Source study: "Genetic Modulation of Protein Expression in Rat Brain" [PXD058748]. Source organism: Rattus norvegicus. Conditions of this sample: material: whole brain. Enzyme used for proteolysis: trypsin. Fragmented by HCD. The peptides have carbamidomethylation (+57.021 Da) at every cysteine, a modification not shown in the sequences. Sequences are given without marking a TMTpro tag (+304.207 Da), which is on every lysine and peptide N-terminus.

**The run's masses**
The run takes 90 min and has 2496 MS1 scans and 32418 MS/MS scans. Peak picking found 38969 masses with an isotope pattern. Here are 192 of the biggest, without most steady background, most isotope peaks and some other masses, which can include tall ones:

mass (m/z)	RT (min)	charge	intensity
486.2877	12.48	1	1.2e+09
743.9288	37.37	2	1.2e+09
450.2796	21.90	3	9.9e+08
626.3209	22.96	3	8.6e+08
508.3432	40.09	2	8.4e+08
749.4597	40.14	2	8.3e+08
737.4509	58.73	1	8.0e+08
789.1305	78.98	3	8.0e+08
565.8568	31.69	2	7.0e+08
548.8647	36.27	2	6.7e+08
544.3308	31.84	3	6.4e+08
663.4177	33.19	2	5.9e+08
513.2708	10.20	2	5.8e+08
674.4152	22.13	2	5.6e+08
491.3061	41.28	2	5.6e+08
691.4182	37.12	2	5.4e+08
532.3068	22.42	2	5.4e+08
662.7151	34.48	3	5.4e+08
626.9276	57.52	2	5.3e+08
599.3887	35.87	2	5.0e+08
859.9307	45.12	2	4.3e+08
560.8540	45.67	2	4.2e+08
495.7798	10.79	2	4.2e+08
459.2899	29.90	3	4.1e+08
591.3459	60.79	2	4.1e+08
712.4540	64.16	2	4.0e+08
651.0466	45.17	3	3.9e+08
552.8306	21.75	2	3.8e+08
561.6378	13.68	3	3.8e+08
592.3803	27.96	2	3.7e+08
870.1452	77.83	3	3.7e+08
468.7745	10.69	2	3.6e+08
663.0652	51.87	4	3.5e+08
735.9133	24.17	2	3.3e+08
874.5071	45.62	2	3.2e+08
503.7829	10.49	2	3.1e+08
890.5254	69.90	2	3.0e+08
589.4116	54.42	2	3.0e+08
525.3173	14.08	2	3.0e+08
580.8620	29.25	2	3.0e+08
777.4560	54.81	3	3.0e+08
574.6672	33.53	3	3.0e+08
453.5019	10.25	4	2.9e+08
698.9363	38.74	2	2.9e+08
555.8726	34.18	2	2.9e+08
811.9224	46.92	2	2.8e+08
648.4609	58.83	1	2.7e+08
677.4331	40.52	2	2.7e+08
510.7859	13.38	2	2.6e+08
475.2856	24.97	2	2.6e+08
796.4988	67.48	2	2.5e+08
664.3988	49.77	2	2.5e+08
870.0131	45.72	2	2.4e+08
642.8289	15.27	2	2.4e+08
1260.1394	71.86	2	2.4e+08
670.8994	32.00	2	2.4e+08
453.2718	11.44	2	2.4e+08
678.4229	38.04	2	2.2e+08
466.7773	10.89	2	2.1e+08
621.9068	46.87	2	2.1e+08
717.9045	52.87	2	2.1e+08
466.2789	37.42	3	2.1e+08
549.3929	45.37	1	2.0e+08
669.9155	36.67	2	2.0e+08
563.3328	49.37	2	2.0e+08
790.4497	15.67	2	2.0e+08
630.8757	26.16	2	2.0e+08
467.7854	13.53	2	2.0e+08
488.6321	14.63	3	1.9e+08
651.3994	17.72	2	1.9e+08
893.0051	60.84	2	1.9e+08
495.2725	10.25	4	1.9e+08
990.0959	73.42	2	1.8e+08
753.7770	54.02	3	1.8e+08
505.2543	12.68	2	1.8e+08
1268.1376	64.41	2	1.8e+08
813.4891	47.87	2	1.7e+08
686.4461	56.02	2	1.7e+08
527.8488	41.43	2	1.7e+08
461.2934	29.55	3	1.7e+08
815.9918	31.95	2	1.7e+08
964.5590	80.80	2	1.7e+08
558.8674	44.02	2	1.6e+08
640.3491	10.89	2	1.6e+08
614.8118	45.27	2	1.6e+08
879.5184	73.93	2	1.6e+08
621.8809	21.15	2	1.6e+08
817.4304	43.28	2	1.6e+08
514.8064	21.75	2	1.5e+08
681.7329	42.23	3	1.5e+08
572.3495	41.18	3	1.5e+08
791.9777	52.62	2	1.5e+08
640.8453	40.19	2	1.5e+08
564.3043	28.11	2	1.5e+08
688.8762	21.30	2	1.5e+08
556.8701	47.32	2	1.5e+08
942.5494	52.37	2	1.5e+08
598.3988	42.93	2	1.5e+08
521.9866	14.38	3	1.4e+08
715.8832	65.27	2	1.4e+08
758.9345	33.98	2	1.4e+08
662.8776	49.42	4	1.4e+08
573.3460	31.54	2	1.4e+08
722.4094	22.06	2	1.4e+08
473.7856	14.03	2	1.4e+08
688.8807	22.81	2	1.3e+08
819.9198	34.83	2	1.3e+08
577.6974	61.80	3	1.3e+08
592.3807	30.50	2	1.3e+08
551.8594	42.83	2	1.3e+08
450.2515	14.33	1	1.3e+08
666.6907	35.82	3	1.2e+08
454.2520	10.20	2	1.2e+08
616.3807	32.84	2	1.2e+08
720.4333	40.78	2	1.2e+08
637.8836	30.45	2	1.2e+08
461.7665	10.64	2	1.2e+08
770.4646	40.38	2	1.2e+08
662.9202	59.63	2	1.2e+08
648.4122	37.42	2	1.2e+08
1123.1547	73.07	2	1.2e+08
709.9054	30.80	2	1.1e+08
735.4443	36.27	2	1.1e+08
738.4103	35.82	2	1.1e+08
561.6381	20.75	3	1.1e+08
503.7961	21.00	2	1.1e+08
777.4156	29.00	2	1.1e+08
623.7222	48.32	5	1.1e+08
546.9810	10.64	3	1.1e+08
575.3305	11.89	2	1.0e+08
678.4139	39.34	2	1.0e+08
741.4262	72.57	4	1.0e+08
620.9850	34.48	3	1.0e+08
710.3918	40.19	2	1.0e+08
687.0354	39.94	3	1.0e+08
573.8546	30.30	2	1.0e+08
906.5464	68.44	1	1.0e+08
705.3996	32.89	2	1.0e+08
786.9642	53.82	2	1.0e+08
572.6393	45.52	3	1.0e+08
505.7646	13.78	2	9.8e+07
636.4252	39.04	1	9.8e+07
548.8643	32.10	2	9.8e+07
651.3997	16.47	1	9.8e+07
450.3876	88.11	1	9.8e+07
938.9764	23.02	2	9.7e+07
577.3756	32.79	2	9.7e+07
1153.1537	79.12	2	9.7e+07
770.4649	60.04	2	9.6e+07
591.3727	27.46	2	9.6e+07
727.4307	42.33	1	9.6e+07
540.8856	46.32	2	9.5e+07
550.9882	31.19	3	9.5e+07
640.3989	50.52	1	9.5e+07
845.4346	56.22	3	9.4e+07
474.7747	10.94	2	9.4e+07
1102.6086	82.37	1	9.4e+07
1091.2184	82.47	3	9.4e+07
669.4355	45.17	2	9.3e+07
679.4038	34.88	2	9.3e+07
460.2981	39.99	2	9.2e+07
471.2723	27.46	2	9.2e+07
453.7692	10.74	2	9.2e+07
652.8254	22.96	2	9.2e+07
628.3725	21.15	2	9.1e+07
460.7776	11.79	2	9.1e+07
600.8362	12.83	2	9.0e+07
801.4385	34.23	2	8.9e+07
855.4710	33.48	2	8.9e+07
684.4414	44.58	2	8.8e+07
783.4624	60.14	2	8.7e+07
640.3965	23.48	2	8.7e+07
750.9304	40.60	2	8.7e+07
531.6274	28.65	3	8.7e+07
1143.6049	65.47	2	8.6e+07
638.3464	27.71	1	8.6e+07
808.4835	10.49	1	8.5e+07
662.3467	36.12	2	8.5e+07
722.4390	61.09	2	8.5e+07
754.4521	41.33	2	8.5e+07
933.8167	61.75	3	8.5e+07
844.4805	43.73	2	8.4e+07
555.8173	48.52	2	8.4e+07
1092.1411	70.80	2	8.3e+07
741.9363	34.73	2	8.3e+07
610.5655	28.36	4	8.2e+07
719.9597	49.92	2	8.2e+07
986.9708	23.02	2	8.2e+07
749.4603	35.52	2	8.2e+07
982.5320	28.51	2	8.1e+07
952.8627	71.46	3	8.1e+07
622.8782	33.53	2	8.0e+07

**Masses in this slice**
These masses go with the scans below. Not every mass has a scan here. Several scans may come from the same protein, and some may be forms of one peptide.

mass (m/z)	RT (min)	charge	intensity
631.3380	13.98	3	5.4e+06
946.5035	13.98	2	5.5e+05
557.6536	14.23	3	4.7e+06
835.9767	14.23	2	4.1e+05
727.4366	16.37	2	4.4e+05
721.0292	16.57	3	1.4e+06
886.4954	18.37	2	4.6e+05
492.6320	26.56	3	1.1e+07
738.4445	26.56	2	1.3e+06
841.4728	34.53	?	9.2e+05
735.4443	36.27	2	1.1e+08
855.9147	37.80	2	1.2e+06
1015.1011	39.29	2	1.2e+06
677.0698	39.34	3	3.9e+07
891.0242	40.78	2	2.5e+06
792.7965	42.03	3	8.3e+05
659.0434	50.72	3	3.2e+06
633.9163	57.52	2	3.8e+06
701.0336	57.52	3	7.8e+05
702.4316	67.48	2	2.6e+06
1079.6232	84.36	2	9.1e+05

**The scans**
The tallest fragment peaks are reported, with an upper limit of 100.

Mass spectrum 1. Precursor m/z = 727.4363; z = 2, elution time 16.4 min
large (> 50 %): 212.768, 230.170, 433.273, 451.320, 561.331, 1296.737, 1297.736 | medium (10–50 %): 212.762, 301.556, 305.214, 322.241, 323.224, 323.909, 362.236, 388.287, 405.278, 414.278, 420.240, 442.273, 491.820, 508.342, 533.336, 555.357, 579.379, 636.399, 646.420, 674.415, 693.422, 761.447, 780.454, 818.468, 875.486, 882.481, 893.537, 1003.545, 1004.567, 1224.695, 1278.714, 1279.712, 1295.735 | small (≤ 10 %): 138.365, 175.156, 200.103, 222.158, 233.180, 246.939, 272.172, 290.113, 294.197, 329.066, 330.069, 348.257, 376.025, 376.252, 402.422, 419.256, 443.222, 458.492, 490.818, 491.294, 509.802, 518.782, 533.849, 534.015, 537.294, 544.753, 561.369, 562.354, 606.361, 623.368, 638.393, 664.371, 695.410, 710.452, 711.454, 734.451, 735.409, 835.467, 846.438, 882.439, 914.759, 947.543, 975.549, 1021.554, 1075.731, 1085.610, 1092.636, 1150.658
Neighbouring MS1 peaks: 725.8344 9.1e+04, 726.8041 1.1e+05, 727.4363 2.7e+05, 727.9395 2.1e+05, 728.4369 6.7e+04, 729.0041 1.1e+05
Rank 1: GAQLSGGQK
How sure: 0.99
Could also be: none in contention
Protein: P-type phospholipid transporter (Abcb1a, A0A9K3Y745) (or a close relative)
Labelled peaks: 451.32 -> y1, 579.38 -> y2, 636.40 -> y3, 693.42 -> y4, 780.45 -> y5, 893.54 -> y6, 1092.64 -> y8, 362.24 -> b1, 433.27 -> b2, 561.33 -> b3, 674.42 -> b4, 761.45 -> b5, 818.47 -> b6, 875.49 -> b7, 1003.55 -> b8, 561.37 -> y2-H2O, 562.35 -> y2-NH3, 1004.57 -> y7-NH3, 405.28 -> a2, 533.34 -> a3, 646.42 -> a4, 975.55 -> a8, 305.21 -> tag ion

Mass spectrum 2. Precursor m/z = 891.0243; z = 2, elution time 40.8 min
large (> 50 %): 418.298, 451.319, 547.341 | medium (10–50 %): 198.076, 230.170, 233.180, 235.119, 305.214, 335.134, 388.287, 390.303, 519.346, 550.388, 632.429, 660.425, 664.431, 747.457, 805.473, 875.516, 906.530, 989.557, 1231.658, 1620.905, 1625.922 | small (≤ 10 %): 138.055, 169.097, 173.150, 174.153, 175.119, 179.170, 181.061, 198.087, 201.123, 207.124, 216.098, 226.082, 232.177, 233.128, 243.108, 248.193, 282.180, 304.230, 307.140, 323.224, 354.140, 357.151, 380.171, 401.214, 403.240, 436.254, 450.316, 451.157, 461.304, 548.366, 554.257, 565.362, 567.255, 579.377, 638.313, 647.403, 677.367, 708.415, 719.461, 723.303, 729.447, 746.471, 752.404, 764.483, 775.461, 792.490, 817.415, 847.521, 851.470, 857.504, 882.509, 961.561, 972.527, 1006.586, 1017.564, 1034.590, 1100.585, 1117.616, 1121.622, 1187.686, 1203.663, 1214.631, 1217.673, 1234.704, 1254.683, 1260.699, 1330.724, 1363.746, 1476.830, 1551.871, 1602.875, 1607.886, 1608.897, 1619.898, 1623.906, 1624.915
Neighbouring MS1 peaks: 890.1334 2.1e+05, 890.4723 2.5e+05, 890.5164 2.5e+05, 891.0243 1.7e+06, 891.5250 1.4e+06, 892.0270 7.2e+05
Rank 1: LELSQNQNVK
How sure: 0.99
Could also be: none in contention
Protein: Transferrin receptor protein 1 (Tfrc, Q99376)
Labelled peaks: 451.32 -> y1, 550.39 -> y2, 664.43 -> y3, 792.49 -> y4, 906.53 -> y5, 1034.59 -> y6, 1121.62 -> y7, 1234.70 -> y8, 1363.75 -> y9, 418.30 -> b1, 547.34 -> b2, 660.43 -> b3, 747.46 -> b4, 875.52 -> b5, 989.56 -> b6, 1117.62 -> b7, 1231.66 -> b8, 1330.72 -> b9, 647.40 -> y3-NH3, 775.46 -> y4-NH3, 1017.56 -> y6-NH3, 1217.67 -> y8-NH3, 729.45 -> b4-H2O, 857.50 -> b5-H2O, 972.53 -> b6-NH3, 1100.59 -> b7-NH3, 1214.63 -> b8-NH3, 390.30 -> a1, 519.35 -> a2, 632.43 -> a3, 719.46 -> a4, 847.52 -> a5, 961.56 -> a6, 1203.66 -> a8, 882.51 -> precursor-NH3^2+, 198.09 -> SQ-H2O internal, 201.12 -> LS internal, 216.10 -> SQ internal, 243.11 -> QN internal, 357.15 -> NQN internal, 305.21 -> tag ion

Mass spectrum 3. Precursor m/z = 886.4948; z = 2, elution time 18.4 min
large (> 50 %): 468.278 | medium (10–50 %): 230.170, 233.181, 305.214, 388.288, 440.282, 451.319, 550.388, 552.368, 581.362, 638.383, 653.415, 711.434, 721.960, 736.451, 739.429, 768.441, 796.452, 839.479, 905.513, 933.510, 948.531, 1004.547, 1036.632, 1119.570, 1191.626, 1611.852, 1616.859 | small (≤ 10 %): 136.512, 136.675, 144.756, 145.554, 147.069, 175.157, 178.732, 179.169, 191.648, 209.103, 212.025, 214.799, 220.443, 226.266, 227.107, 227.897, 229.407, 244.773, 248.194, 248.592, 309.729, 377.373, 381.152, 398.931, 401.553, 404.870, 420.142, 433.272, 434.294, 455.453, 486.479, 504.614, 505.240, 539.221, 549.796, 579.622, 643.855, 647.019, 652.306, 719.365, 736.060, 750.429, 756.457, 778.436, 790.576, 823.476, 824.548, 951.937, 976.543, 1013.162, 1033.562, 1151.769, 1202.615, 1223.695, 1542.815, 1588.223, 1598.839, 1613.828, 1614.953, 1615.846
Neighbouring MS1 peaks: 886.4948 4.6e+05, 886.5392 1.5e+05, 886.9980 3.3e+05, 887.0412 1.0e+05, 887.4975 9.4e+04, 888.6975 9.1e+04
Rank 1: YIGTGHADTTK
How sure: 0.99
Could also be: none in contention
Protein: Splicing factor 3B subunit 5 (Sf3b5, A6JP52)
Labelled peaks: 451.32 -> y1, 552.37 -> y2, 653.42 -> y3, 768.44 -> y4, 839.48 -> y5, 976.54 -> y6, 1033.56 -> y7, 1191.63 -> y9, 468.28 -> b1, 581.36 -> b2, 638.38 -> b3, 739.43 -> b4, 796.45 -> b5, 933.51 -> b6, 1004.55 -> b7, 1119.57 -> b8, 434.29 -> y1-NH3, 750.43 -> y4-H2O, 643.86 -> y10-H2O^2+, 778.44 -> b5-H2O, 1202.62 -> b9-H2O, 440.28 -> a1, 711.43 -> a4, 905.51 -> a6, 209.10 -> HA internal, 381.15 -> GHAD internal, 305.21 -> tag ion

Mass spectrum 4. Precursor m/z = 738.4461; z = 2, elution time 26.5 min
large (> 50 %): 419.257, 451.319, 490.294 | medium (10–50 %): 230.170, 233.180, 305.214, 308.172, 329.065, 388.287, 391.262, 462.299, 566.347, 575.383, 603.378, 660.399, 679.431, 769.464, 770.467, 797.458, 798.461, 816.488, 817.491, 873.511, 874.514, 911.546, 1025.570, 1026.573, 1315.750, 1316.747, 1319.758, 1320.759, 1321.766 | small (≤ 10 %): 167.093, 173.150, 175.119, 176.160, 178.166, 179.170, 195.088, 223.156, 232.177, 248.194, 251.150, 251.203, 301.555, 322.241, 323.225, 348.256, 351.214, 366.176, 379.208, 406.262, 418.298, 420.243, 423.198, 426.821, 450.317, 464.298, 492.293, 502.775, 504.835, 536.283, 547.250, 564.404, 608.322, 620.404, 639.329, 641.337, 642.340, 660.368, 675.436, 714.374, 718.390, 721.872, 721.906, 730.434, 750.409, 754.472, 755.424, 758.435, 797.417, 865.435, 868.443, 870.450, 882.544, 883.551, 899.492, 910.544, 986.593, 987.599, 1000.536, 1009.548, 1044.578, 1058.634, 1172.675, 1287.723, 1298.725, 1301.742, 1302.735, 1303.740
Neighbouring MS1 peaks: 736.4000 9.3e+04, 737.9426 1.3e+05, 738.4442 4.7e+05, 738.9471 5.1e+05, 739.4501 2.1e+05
Rank 1: NALGHIDK
How sure: 0.99
Could also be: none in contention
Protein: Centrosomal protein 170 (Cep170, A0A0G2K315)
Labelled peaks: 451.32 -> y1, 566.35 -> y2, 679.43 -> y3, 816.49 -> y4, 873.51 -> y5, 986.59 -> y6, 419.26 -> b1, 490.29 -> b2, 603.38 -> b3, 660.40 -> b4, 797.46 -> b5, 910.54 -> b6, 1025.57 -> b7, 391.26 -> a1, 462.30 -> a2, 575.38 -> a3, 769.46 -> a5, 882.54 -> a6, 167.09 -> GH-CO internal, 195.09 -> GH internal, 223.16 -> HI-CO internal, 251.15 -> HI internal, 308.17 -> LGH internal, 366.18 -> HID internal, 379.21 -> ALGH internal, 423.20 -> GHID internal, 305.21 -> tag ion

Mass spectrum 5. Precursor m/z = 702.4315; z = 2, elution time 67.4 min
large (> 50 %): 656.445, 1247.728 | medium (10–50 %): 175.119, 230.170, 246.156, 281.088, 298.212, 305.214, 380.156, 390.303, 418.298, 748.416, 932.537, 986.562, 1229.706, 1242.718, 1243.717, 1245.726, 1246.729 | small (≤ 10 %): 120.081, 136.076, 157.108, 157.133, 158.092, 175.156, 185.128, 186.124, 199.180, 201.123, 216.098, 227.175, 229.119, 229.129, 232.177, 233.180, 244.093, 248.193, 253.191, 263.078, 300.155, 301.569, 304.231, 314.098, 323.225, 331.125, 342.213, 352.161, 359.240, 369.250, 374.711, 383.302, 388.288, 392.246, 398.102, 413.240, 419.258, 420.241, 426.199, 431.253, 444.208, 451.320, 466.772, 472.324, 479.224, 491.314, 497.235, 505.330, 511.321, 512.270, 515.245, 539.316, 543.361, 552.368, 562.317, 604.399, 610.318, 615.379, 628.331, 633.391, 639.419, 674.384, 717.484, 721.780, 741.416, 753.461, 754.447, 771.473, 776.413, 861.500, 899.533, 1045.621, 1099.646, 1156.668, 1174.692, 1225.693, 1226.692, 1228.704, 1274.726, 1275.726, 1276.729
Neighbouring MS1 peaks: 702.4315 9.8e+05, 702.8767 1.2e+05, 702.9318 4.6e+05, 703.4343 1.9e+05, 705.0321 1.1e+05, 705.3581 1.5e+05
Rank 1: ISQDLALIAR
How sure: 0.99
Could also be: none in contention
Protein: Centrosomal protein 170 (Cep170, A0A0G2K315)
Labelled peaks: 175.12 -> y1, 246.16 -> y2, 359.24 -> y3, 472.32 -> y4, 543.36 -> y5, 656.45 -> y6, 771.47 -> y7, 899.53 -> y8, 986.56 -> y9, 418.30 -> b1, 505.33 -> b2, 633.39 -> b3, 748.42 -> b4, 861.50 -> b5, 932.54 -> b6, 1045.62 -> b7, 157.11 -> y1-H2O, 158.09 -> y1-NH3, 229.13 -> y2-NH3, 342.21 -> y3-NH3, 639.42 -> y6-NH3, 753.46 -> y7-H2O, 754.45 -> y7-NH3, 615.38 -> b3-H2O, 390.30 -> a1, 157.13 -> LA-CO internal, 185.13 -> LA internal, 199.18 -> LI-CO internal, 201.12 -> DL-CO internal, 216.10 -> SQ internal, 227.18 -> LI internal, 229.12 -> DL internal, 244.09 -> QD internal, 298.21 -> LAL internal, 300.16 -> DLA internal, 331.13 -> SQD internal, 369.25 -> ALIA internal, 413.24 -> DLAL internal, 444.21 -> SQDL internal, 305.21 -> tag ion

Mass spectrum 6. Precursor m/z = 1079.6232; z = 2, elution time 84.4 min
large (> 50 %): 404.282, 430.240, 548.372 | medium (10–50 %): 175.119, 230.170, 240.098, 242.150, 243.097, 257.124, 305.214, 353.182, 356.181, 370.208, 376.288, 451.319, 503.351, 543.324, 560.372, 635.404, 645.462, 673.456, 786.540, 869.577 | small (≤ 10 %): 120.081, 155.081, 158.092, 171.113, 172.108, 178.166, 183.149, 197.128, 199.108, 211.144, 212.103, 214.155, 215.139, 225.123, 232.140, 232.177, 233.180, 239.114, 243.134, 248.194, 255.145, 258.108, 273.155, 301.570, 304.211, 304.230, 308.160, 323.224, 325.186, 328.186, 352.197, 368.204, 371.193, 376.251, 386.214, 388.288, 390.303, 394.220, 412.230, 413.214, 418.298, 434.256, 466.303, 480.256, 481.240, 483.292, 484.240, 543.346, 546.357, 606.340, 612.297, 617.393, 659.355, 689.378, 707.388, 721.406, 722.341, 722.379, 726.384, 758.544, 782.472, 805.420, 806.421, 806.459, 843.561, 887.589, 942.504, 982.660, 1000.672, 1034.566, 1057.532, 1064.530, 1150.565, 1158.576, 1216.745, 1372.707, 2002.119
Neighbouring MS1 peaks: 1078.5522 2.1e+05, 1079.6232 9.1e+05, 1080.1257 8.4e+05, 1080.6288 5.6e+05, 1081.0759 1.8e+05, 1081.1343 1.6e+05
Rank 1: VVGLITITDCFSPK
How sure: 0.99
Could also be: none in contention
Protein: Trafficking protein particle complex subunit 9 (Trappc9, E9PU02)
Labelled peaks: 451.32 -> y1, 548.37 -> y2, 635.40 -> y3, 782.47 -> y4, 942.50 -> y5, 1057.53 -> y6, 1158.58 -> y7, 1372.71 -> y9, 404.28 -> b1, 503.35 -> b2, 560.37 -> b3, 673.46 -> b4, 786.54 -> b5, 887.59 -> b6, 1000.67 -> b7, 1216.75 -> b9, 617.39 -> y3-H2O, 869.58 -> b6-H2O, 982.66 -> b7-H2O, 376.29 -> a1, 645.46 -> a4, 758.54 -> a5, 171.11 -> GL internal, 197.13 -> IT-H2O internal, 215.14 -> IT internal, 120.08 -> F immonium, 305.21 -> tag ion

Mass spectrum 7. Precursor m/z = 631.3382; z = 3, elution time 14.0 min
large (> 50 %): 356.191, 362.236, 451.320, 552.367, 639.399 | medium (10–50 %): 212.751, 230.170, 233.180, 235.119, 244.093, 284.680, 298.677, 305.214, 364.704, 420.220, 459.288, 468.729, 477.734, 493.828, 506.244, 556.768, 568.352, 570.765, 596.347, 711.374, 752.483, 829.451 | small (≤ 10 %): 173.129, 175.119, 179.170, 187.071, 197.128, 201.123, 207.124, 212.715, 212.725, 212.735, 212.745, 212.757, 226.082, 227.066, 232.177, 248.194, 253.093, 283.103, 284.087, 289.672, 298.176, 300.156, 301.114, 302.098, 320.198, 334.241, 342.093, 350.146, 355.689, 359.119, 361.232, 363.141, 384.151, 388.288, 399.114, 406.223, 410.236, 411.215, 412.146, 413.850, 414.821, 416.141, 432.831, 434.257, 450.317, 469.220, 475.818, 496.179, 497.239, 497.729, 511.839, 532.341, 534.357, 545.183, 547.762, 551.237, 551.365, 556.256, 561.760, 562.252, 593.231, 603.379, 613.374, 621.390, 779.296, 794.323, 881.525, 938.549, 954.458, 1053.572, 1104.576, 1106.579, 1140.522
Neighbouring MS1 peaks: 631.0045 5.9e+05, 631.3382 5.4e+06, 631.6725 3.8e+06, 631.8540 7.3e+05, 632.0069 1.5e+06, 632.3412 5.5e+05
Rank 1: GPHDQDGELSTK
How sure: 0.99
Could also be: none in contention
Protein: P-type phospholipid transporter (Abcb1a, A0A9K3Y745)
Labelled peaks: 451.32 -> y1, 552.37 -> y2, 639.40 -> y3, 752.48 -> y4, 881.53 -> y5, 938.55 -> y6, 1053.57 -> y7, 362.24 -> b1, 459.29 -> b2, 596.35 -> b3, 298.68 -> b3^2+, 711.37 -> b4, 356.19 -> b4^2+, 420.22 -> b5^2+, 954.46 -> b6, 477.73 -> b6^2+, 506.24 -> b7^2+, 1140.52 -> b8, 570.77 -> b8^2+, 534.36 -> y2-H2O, 621.39 -> y3-H2O, 289.67 -> b3-H2O^2+, 411.22 -> b5-H2O^2+, 468.73 -> b6-H2O^2+, 469.22 -> b6-NH3^2+, 497.24 -> b7-H2O^2+, 497.73 -> b7-NH3^2+, 561.76 -> b8-H2O^2+, 562.25 -> b8-NH3^2+, 334.24 -> a1, 568.35 -> a3, 173.13 -> LS-CO internal, 187.07 -> GE internal, 201.12 -> LS internal, 207.12 -> PH-CO internal, 235.12 -> PH internal, 244.09 -> DQ internal, 253.09 -> HD internal, 284.09 -> DGE-H2O internal, 300.16 -> GEL internal, 301.11 -> QDG internal, 302.10 -> DGE internal, 350.15 -> PHD internal, 359.12 -> DQD internal, 416.14 -> DQDG internal, 496.18 -> HDQD internal, 593.23 -> PHDQD internal, 305.21 -> tag ion

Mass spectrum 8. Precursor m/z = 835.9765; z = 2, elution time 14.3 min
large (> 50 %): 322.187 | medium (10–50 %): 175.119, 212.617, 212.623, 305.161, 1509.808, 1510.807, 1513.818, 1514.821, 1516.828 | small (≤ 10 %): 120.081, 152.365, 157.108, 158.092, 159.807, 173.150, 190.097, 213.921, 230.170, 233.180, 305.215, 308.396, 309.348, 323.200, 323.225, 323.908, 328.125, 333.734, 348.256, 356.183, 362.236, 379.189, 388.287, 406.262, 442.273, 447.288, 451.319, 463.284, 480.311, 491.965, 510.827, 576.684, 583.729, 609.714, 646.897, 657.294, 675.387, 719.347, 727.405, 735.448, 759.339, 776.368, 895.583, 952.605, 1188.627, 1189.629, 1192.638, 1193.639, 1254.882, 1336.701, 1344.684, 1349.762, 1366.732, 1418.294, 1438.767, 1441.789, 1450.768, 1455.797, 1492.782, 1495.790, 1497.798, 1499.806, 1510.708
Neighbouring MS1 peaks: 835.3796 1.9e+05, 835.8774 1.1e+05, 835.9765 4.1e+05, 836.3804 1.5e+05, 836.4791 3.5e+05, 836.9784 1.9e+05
Rank 1: GTKGPGQDFR
How sure: 0.98
Could also be: none in contention
Protein: Prostaglandin-H2 D-isomerase (Ptgds, P22057)
Labelled peaks: 175.12 -> y1, 322.19 -> y2, 719.35 -> y6, 776.37 -> y7, 362.24 -> b1, 463.28 -> b2, 895.58 -> b3, 952.61 -> b4, 1349.76 -> b8, 675.39 -> b8^2+, 157.11 -> y1-H2O, 158.09 -> y1-NH3, 305.16 -> y2-NH3, 759.34 -> y7-NH3, 120.08 -> F immonium, 305.22 -> tag ion

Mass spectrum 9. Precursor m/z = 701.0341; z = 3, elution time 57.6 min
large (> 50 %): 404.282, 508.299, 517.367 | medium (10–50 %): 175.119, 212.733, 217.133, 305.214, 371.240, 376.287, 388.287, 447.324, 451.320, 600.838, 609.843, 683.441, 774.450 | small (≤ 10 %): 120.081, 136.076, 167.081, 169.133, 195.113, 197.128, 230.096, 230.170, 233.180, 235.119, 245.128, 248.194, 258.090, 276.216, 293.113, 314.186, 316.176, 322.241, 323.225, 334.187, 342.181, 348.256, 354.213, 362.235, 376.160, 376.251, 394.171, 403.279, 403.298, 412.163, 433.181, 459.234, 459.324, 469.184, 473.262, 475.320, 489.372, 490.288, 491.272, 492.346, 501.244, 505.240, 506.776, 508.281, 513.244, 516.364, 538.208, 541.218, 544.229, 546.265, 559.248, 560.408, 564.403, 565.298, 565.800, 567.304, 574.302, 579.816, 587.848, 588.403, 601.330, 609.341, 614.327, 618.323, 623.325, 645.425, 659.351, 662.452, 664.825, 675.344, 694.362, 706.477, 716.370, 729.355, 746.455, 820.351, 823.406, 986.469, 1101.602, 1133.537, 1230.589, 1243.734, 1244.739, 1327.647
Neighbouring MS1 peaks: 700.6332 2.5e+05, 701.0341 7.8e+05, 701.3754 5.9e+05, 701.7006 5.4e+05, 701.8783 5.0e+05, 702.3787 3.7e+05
Rank 1: VIPCPPFYEADHPVR
How sure: 0.99
Could also be: none in contention
Protein: Nucleoporin 214 (Nup214, D4ACK1)
Labelled peaks: 175.12 -> y1, 371.24 -> y3, 508.30 -> y4, 623.33 -> y5, 694.36 -> y6, 823.41 -> y7, 986.47 -> y8, 1133.54 -> y9, 1230.59 -> y10, 1327.65 -> y11, 404.28 -> b1, 517.37 -> b2, 774.45 -> b4, 354.21 -> y3-NH3, 490.29 -> y4-H2O, 491.27 -> y4-NH3, 376.29 -> a1, 489.37 -> a2, 746.46 -> a4, 169.13 -> PV-CO internal, 195.11 -> PP internal, 197.13 -> PV internal, 217.13 -> PF-CO internal, 230.10 -> PC-CO internal, 235.12 -> HP internal, 245.13 -> PF internal, 258.09 -> PC internal, 293.11 -> YE internal, 334.19 -> HPV internal, 342.18 -> PPF internal, 505.24 -> PPFY internal, 120.08 -> F immonium, 136.08 -> Y immonium, 305.21 -> tag ion

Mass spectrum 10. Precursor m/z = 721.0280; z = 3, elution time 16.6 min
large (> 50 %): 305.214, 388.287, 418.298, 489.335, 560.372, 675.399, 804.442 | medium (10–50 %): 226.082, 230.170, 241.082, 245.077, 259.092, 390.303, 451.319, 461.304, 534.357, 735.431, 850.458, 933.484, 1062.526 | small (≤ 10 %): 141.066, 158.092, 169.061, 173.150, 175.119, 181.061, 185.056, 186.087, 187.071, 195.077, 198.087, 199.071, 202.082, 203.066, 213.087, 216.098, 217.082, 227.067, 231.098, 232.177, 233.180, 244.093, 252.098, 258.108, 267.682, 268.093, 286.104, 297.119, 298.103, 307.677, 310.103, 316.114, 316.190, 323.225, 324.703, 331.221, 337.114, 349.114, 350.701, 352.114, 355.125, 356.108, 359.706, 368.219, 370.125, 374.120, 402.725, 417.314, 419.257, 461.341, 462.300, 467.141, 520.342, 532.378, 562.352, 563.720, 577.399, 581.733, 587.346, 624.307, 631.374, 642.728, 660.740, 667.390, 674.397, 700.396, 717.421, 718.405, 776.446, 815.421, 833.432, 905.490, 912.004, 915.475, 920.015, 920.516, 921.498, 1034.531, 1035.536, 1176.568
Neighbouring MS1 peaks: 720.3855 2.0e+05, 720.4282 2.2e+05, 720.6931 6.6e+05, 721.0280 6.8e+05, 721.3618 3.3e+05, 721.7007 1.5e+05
Rank 1: LAADEEENADSNM(ox)K
How sure: 0.90
Could also be: none in contention
Protein: Transferrin receptor protein 1 (Tfrc, Q99376)
Labelled peaks: 451.32 -> y1, 418.30 -> b1, 489.34 -> b2, 560.37 -> b3, 675.40 -> b4, 804.44 -> b5, 933.48 -> b6, 1062.53 -> b7, 1176.57 -> b8, 534.36 -> y2-CH4SO, 735.43 -> y4-CH4SO, 850.46 -> y5-CH4SO, 921.50 -> y6-CH4SO, 1035.54 -> y7-CH4SO, 915.48 -> b6-H2O, 390.30 -> a1, 461.34 -> a2, 532.38 -> a3, 776.45 -> a5, 905.49 -> a6, 1034.53 -> a7, 158.09 -> NA-CO internal, 185.06 -> DS-H2O internal, 186.09 -> NA internal, 187.07 -> AD internal, 202.08 -> SN internal, 203.07 -> DS internal, 216.10 -> EN-CO internal, 217.08 -> DE-CO internal, 226.08 -> EN-H2O internal, 227.07 -> DE-H2O internal, 231.10 -> EE-CO internal, 241.08 -> EE-H2O internal, 244.09 -> EN internal, 245.08 -> DE internal, 258.11 -> AAD internal, 259.09 -> EE internal, 298.10 -> ADE-H2O internal, 316.11 -> ADE internal, 356.11 -> DEE-H2O internal, 374.12 -> DEE internal, 305.21 -> tag ion

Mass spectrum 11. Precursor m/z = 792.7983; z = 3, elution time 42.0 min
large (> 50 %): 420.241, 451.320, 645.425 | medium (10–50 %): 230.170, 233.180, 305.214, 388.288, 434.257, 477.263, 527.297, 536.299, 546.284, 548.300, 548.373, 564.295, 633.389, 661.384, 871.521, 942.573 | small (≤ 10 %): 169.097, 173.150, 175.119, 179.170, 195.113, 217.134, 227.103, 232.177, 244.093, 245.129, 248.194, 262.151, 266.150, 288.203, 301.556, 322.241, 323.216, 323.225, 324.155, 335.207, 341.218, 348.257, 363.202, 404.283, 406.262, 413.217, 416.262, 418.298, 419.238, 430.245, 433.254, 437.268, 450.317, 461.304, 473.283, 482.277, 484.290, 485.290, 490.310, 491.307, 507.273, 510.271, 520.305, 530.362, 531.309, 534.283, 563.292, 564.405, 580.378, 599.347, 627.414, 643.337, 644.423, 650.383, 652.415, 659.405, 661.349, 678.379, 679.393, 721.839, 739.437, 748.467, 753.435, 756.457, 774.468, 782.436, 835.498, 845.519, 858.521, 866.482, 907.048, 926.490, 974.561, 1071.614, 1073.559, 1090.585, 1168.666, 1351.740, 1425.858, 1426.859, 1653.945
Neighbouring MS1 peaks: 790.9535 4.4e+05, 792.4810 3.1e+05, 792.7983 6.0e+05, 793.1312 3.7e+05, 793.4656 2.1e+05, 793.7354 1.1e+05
Rank 1: DGSPPPAFKPEPPK
How sure: 0.99
Could also be: none in contention
Protein: Tight junction protein 2 (Tjp2, A0ABK0LFN1)
Labelled peaks: 451.32 -> y1, 548.37 -> y2, 645.43 -> y3, 323.22 -> y3^2+, 774.47 -> y4, 871.52 -> y5, 652.42 -> y6^2+, 858.52 -> y10^2+, 907.05 -> y11^2+, 420.24 -> b1, 477.26 -> b2, 564.30 -> b3, 661.35 -> b4, 926.49 -> b7, 1073.56 -> b8, 753.44 -> b9^2+, 866.48 -> b11^2+, 530.36 -> y2-H2O, 627.41 -> y3-H2O, 756.46 -> y4-H2O, 546.28 -> b3-H2O, 643.34 -> b4-H2O, 536.30 -> a3, 169.10 -> PA internal, 195.11 -> PP internal, 227.10 -> PE internal, 266.15 -> PPA internal, 324.16 -> PEP internal, 363.20 -> PPPA internal, 413.22 -> PPAF internal, 510.27 -> PPPAF internal, 580.38 -> FK internal, 659.41 -> KPE internal, 748.47 -> PAFK internal, 845.52 -> PPAFK internal, 942.57 -> PPPAFK internal, 974.56 -> PAFKPE internal, 305.21 -> tag ion

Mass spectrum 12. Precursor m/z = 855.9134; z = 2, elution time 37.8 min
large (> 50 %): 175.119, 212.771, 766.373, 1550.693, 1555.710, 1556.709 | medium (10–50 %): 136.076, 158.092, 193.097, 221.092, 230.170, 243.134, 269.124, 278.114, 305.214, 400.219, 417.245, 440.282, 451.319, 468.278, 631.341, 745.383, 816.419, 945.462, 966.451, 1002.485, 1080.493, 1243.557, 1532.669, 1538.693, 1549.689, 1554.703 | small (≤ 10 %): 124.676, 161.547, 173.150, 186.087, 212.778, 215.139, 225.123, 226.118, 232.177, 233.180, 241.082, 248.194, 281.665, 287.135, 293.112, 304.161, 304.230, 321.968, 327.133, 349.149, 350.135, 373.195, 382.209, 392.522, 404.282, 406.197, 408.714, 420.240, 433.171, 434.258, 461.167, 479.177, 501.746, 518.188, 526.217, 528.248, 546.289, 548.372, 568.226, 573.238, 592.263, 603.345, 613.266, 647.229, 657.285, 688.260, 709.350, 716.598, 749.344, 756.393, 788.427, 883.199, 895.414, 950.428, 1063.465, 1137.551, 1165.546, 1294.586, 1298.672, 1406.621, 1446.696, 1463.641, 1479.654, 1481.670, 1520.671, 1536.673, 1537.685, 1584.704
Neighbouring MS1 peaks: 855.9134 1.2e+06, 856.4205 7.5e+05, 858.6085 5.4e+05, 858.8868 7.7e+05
Rank 1: YYNAEGYELER
How sure: 0.90
Could also be: none in contention
Protein: ATP-binding cassette sub-family B member 6 (Abcb6, O70595)
Labelled peaks: 175.12 -> y1, 304.16 -> y2, 417.25 -> y3, 546.29 -> y4, 709.35 -> y5, 766.37 -> y6, 895.41 -> y7, 966.45 -> y8, 1080.49 -> y9, 1243.56 -> y10, 468.28 -> b1, 631.34 -> b2, 745.38 -> b3, 816.42 -> b4, 945.46 -> b5, 1002.49 -> b6, 1165.55 -> b7, 1294.59 -> b8, 158.09 -> y1-NH3, 287.14 -> y2-NH3, 400.22 -> y3-NH3, 749.34 -> y6-NH3, 1063.47 -> y9-NH3, 440.28 -> a1, 603.35 -> a2, 788.43 -> a4, 1137.55 -> a7, 186.09 -> NA internal, 193.10 -> GY-CO internal, 215.14 -> EL-CO internal, 221.09 -> GY internal, 225.12 -> EL-H2O internal, 243.13 -> EL internal, 278.11 -> YN internal, 293.11 -> YE internal, 349.15 -> YNA internal, 350.14 -> EGY internal, 406.20 -> YEL internal, 479.18 -> EGYE internal, 136.08 -> Y immonium, 305.21 -> tag ion

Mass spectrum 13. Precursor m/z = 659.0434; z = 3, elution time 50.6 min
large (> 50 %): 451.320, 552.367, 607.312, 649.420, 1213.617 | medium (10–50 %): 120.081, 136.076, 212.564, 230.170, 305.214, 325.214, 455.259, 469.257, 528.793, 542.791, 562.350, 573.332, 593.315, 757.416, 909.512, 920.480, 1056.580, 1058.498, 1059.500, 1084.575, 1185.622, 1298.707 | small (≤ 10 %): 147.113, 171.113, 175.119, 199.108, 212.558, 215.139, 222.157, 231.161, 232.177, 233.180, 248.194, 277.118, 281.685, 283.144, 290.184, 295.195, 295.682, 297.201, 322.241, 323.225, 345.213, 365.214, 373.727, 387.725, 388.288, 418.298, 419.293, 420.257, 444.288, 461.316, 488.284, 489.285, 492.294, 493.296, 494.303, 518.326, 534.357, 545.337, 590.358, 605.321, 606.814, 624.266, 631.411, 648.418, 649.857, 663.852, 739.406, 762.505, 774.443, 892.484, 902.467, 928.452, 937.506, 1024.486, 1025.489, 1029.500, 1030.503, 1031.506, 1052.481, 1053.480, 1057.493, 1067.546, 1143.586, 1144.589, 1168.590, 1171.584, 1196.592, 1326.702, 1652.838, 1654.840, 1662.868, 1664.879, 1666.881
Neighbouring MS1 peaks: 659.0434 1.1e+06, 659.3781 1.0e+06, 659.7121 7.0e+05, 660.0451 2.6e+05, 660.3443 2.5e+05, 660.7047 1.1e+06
Rank 1: REPSYFEIPTK
How sure: 0.99
Could also be: none in contention
Protein: Centrosomal protein 170 (Cep170, A0A0G2K315)
Labelled peaks: 451.32 -> y1, 552.37 -> y2, 649.42 -> y3, 325.21 -> y3^2+, 762.51 -> y4, 461.32 -> b1, 231.16 -> b1^2+, 590.36 -> b2, 295.68 -> b2^2+, 774.44 -> b4, 387.73 -> b4^2+, 937.51 -> b5, 469.26 -> b5^2+, 1084.58 -> b6, 542.79 -> b6^2+, 1213.62 -> b7, 607.31 -> b7^2+, 1326.70 -> b8, 663.85 -> b8^2+, 534.36 -> y2-H2O, 631.41 -> y3-H2O, 573.33 -> b2-NH3, 757.42 -> b4-NH3, 920.48 -> b5-NH3, 1067.55 -> b6-NH3, 1196.59 -> b7-NH3, 909.51 -> a5, 1056.58 -> a6, 1185.62 -> a7, 1298.71 -> a8, 171.11 -> PT-CO internal, 199.11 -> PT internal, 277.12 -> FE internal, 624.27 -> PSYFE internal, 120.08 -> F immonium, 136.08 -> Y immonium, 305.21 -> tag ion

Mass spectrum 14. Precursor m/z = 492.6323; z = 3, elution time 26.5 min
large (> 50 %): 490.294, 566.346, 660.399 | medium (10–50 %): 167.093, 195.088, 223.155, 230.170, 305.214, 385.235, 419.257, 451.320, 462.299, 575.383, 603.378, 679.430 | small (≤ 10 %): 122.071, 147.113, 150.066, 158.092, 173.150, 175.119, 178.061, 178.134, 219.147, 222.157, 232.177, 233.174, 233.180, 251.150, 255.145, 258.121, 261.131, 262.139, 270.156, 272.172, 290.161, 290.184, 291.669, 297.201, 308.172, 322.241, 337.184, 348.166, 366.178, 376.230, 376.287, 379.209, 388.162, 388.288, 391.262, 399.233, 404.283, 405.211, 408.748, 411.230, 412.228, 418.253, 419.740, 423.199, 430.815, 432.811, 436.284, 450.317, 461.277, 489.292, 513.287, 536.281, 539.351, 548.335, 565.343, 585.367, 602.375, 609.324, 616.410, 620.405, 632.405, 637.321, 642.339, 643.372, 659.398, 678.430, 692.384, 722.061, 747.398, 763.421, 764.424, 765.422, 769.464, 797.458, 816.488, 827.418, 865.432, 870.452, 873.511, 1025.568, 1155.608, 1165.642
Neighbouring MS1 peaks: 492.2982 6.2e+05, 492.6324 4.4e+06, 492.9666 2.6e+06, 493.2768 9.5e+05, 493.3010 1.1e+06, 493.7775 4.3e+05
Same neutral mass as scan 4, in a different charge state and at about the same time. Recurring here: that scan's b4, b5, b7, y1, y2, y3, y4 and y5.
Rank 1: NALGHIDK
How sure: 0.99
Could also be: none in contention
Protein: Centrosomal protein 170 (Cep170, A0A0G2K315)
Labelled peaks: 451.32 -> y1, 566.35 -> y2, 679.43 -> y3, 816.49 -> y4, 408.75 -> y4^2+, 873.51 -> y5, 419.26 -> b1, 490.29 -> b2, 603.38 -> b3, 660.40 -> b4, 797.46 -> b5, 399.23 -> b5^2+, 1025.57 -> b7, 513.29 -> b7^2+, 548.34 -> y2-H2O, 585.37 -> b3-H2O, 643.37 -> b4-NH3, 391.26 -> a1, 462.30 -> a2, 575.38 -> a3, 632.41 -> a4, 769.46 -> a5, 167.09 -> GH-CO internal, 195.09 -> GH internal, 223.16 -> HI-CO internal, 251.15 -> HI internal, 308.17 -> LGH internal, 366.18 -> HID internal, 379.21 -> ALGH internal, 423.20 -> GHID internal, 305.21 -> tag ion

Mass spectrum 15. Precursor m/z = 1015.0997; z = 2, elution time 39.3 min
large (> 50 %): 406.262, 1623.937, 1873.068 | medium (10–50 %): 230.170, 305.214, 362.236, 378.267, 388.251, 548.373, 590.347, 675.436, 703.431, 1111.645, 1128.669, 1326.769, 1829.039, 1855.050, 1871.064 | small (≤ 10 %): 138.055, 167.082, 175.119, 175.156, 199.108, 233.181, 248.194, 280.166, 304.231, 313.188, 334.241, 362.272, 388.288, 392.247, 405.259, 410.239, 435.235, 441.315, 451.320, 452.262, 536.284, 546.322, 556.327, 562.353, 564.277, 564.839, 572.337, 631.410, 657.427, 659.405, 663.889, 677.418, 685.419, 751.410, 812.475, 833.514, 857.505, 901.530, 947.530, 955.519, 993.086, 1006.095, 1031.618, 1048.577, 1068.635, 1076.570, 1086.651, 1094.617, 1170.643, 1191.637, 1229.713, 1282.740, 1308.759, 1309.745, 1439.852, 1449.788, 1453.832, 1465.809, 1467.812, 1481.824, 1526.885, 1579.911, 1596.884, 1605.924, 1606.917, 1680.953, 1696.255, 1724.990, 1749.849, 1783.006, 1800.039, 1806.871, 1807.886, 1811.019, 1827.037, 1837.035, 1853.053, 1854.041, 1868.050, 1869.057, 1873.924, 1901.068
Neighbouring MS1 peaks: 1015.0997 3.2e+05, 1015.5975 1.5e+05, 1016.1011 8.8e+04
Rank 1: TPSLPTPPTREPK
How sure: 0.99
Could also be: none in contention
Protein: Microtubule-associated protein tau (Mapt, P19332)
Labelled peaks: 451.32 -> y1, 548.37 -> y2, 677.42 -> y3, 833.51 -> y4, 1031.62 -> y6, 1128.67 -> y7, 564.84 -> y7^2+, 1229.71 -> y8, 1326.77 -> y9, 663.89 -> y9^2+, 1439.85 -> y10, 1526.89 -> y11, 1623.94 -> y12, 812.48 -> y12^2+, 406.26 -> b1, 590.35 -> b3, 703.43 -> b4, 901.53 -> b6, 1481.82 -> b11, 659.41 -> y3-H2O, 1111.65 -> y7-NH3, 556.33 -> y7-NH3^2+, 1308.76 -> y9-H2O, 1309.75 -> y9-NH3, 1605.92 -> y12-H2O, 1606.92 -> y12-NH3, 572.34 -> b3-H2O, 685.42 -> b4-H2O, 378.27 -> a1, 562.35 -> a3, 675.44 -> a4, 1453.83 -> a11, 1006.10 -> precursor-H2O^2+, 199.11 -> PT internal, 452.26 -> PPTR internal, 305.21 -> tag ion

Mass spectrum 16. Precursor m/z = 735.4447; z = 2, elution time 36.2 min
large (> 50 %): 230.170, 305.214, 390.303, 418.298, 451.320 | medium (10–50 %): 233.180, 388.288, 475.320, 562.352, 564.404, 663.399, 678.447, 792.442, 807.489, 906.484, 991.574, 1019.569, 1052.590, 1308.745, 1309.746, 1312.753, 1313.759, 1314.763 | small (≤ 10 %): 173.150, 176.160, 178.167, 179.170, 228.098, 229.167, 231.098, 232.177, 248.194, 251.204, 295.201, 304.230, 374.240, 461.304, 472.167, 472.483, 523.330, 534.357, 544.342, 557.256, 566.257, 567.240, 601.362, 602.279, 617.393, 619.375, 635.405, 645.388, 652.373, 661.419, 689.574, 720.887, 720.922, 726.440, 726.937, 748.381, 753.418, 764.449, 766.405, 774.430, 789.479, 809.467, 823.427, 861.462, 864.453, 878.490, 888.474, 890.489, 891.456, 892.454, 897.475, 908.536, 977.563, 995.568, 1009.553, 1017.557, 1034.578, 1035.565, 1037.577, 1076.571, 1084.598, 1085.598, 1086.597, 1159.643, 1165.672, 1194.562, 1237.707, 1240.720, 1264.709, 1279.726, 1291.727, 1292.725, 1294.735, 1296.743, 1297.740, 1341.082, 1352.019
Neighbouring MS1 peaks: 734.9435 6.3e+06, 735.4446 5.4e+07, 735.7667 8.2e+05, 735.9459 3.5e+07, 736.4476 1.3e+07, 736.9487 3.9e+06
Rank 1: IGSTENLK
How sure: 0.99
Could also be: none in contention
Protein: Microtubule-associated protein tau (Mapt, P19332)
Labelled peaks: 451.32 -> y1, 564.40 -> y2, 678.45 -> y3, 807.49 -> y4, 908.54 -> y5, 995.57 -> y6, 1052.59 -> y7, 418.30 -> b1, 475.32 -> b2, 562.35 -> b3, 663.40 -> b4, 792.44 -> b5, 906.48 -> b6, 1019.57 -> b7, 661.42 -> y3-NH3, 789.48 -> y4-H2O, 977.56 -> y6-H2O, 1034.58 -> y7-H2O, 1035.57 -> y7-NH3, 544.34 -> b3-H2O, 645.39 -> b4-H2O, 774.43 -> b5-H2O, 888.47 -> b6-H2O, 390.30 -> a1, 534.36 -> a3, 635.41 -> a4, 764.45 -> a5, 878.49 -> a6, 991.57 -> a7, 726.44 -> precursor-H2O^2+, 726.94 -> precursor-NH3^2+, 231.10 -> TE internal, 305.21 -> tag ion

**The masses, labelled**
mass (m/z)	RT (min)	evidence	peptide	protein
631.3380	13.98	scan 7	GPHDQDGELSTK	Abcb1a
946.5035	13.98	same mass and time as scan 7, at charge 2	GPHDQDGELSTK	Abcb1a
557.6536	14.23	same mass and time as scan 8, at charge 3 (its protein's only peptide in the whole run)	GTKGPGQDFR	Ptgds (rests on one peptide)
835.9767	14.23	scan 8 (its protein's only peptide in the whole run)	GTKGPGQDFR	Ptgds (rests on one peptide)
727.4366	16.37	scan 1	GAQLSGGQK	Abcb1a (or a close relative)
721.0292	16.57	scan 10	LAADEEENADSNM(ox)K	Tfrc
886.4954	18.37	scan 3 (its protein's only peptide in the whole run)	YIGTGHADTTK	Sf3b5 (rests on one peptide)
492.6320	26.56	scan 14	NALGHIDK	Cep170
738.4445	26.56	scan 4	NALGHIDK	Cep170
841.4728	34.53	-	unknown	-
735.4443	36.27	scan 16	IGSTENLK	Mapt
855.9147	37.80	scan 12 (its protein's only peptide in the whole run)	YYNAEGYELER	Abcb6 (rests on one peptide)
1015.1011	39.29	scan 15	TPSLPTPPTREPK	Mapt
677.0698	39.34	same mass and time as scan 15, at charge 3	TPSLPTPPTREPK	Mapt
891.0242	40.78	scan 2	LELSQNQNVK	Tfrc
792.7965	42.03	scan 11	DGSPPPAFKPEPPK	Tjp2
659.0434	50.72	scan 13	REPSYFEIPTK	Cep170
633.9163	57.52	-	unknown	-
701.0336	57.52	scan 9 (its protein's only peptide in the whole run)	VIPCPPFYEADHPVR	Nup214 (rests on one peptide)
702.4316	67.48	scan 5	ISQDLALIAR	Cep170
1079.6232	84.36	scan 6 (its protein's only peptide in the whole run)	VVGLITITDCFSPK	Trappc9 (rests on one peptide)

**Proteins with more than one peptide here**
- Scans 1 and 7: 2 peptides of P-type phospholipid transporter (Abcb1a, A0A9K3Y745). These scans cover residues 520-528 and 666-677 of its 1272 residues. 1 of the peptides could also come from a close relative.
- Scans 2 and 10: 2 peptides of Transferrin receptor protein 1 (Tfrc, Q99376). These scans cover residues 40-53 and 366-375 of its 761 residues.
- Scans 4, 5, 13 and 14: 3 peptides of Centrosomal protein 170 (Cep170, A0A0G2K315). These scans cover residues 235-245, 822-829 and 1357-1366 of its 1650 residues.
- Scans 15 and 16: 2 peptides of Microtubule-associated protein tau (Mapt, P19332). These scans cover residues 523-535 and 571-578 of its 752 residues.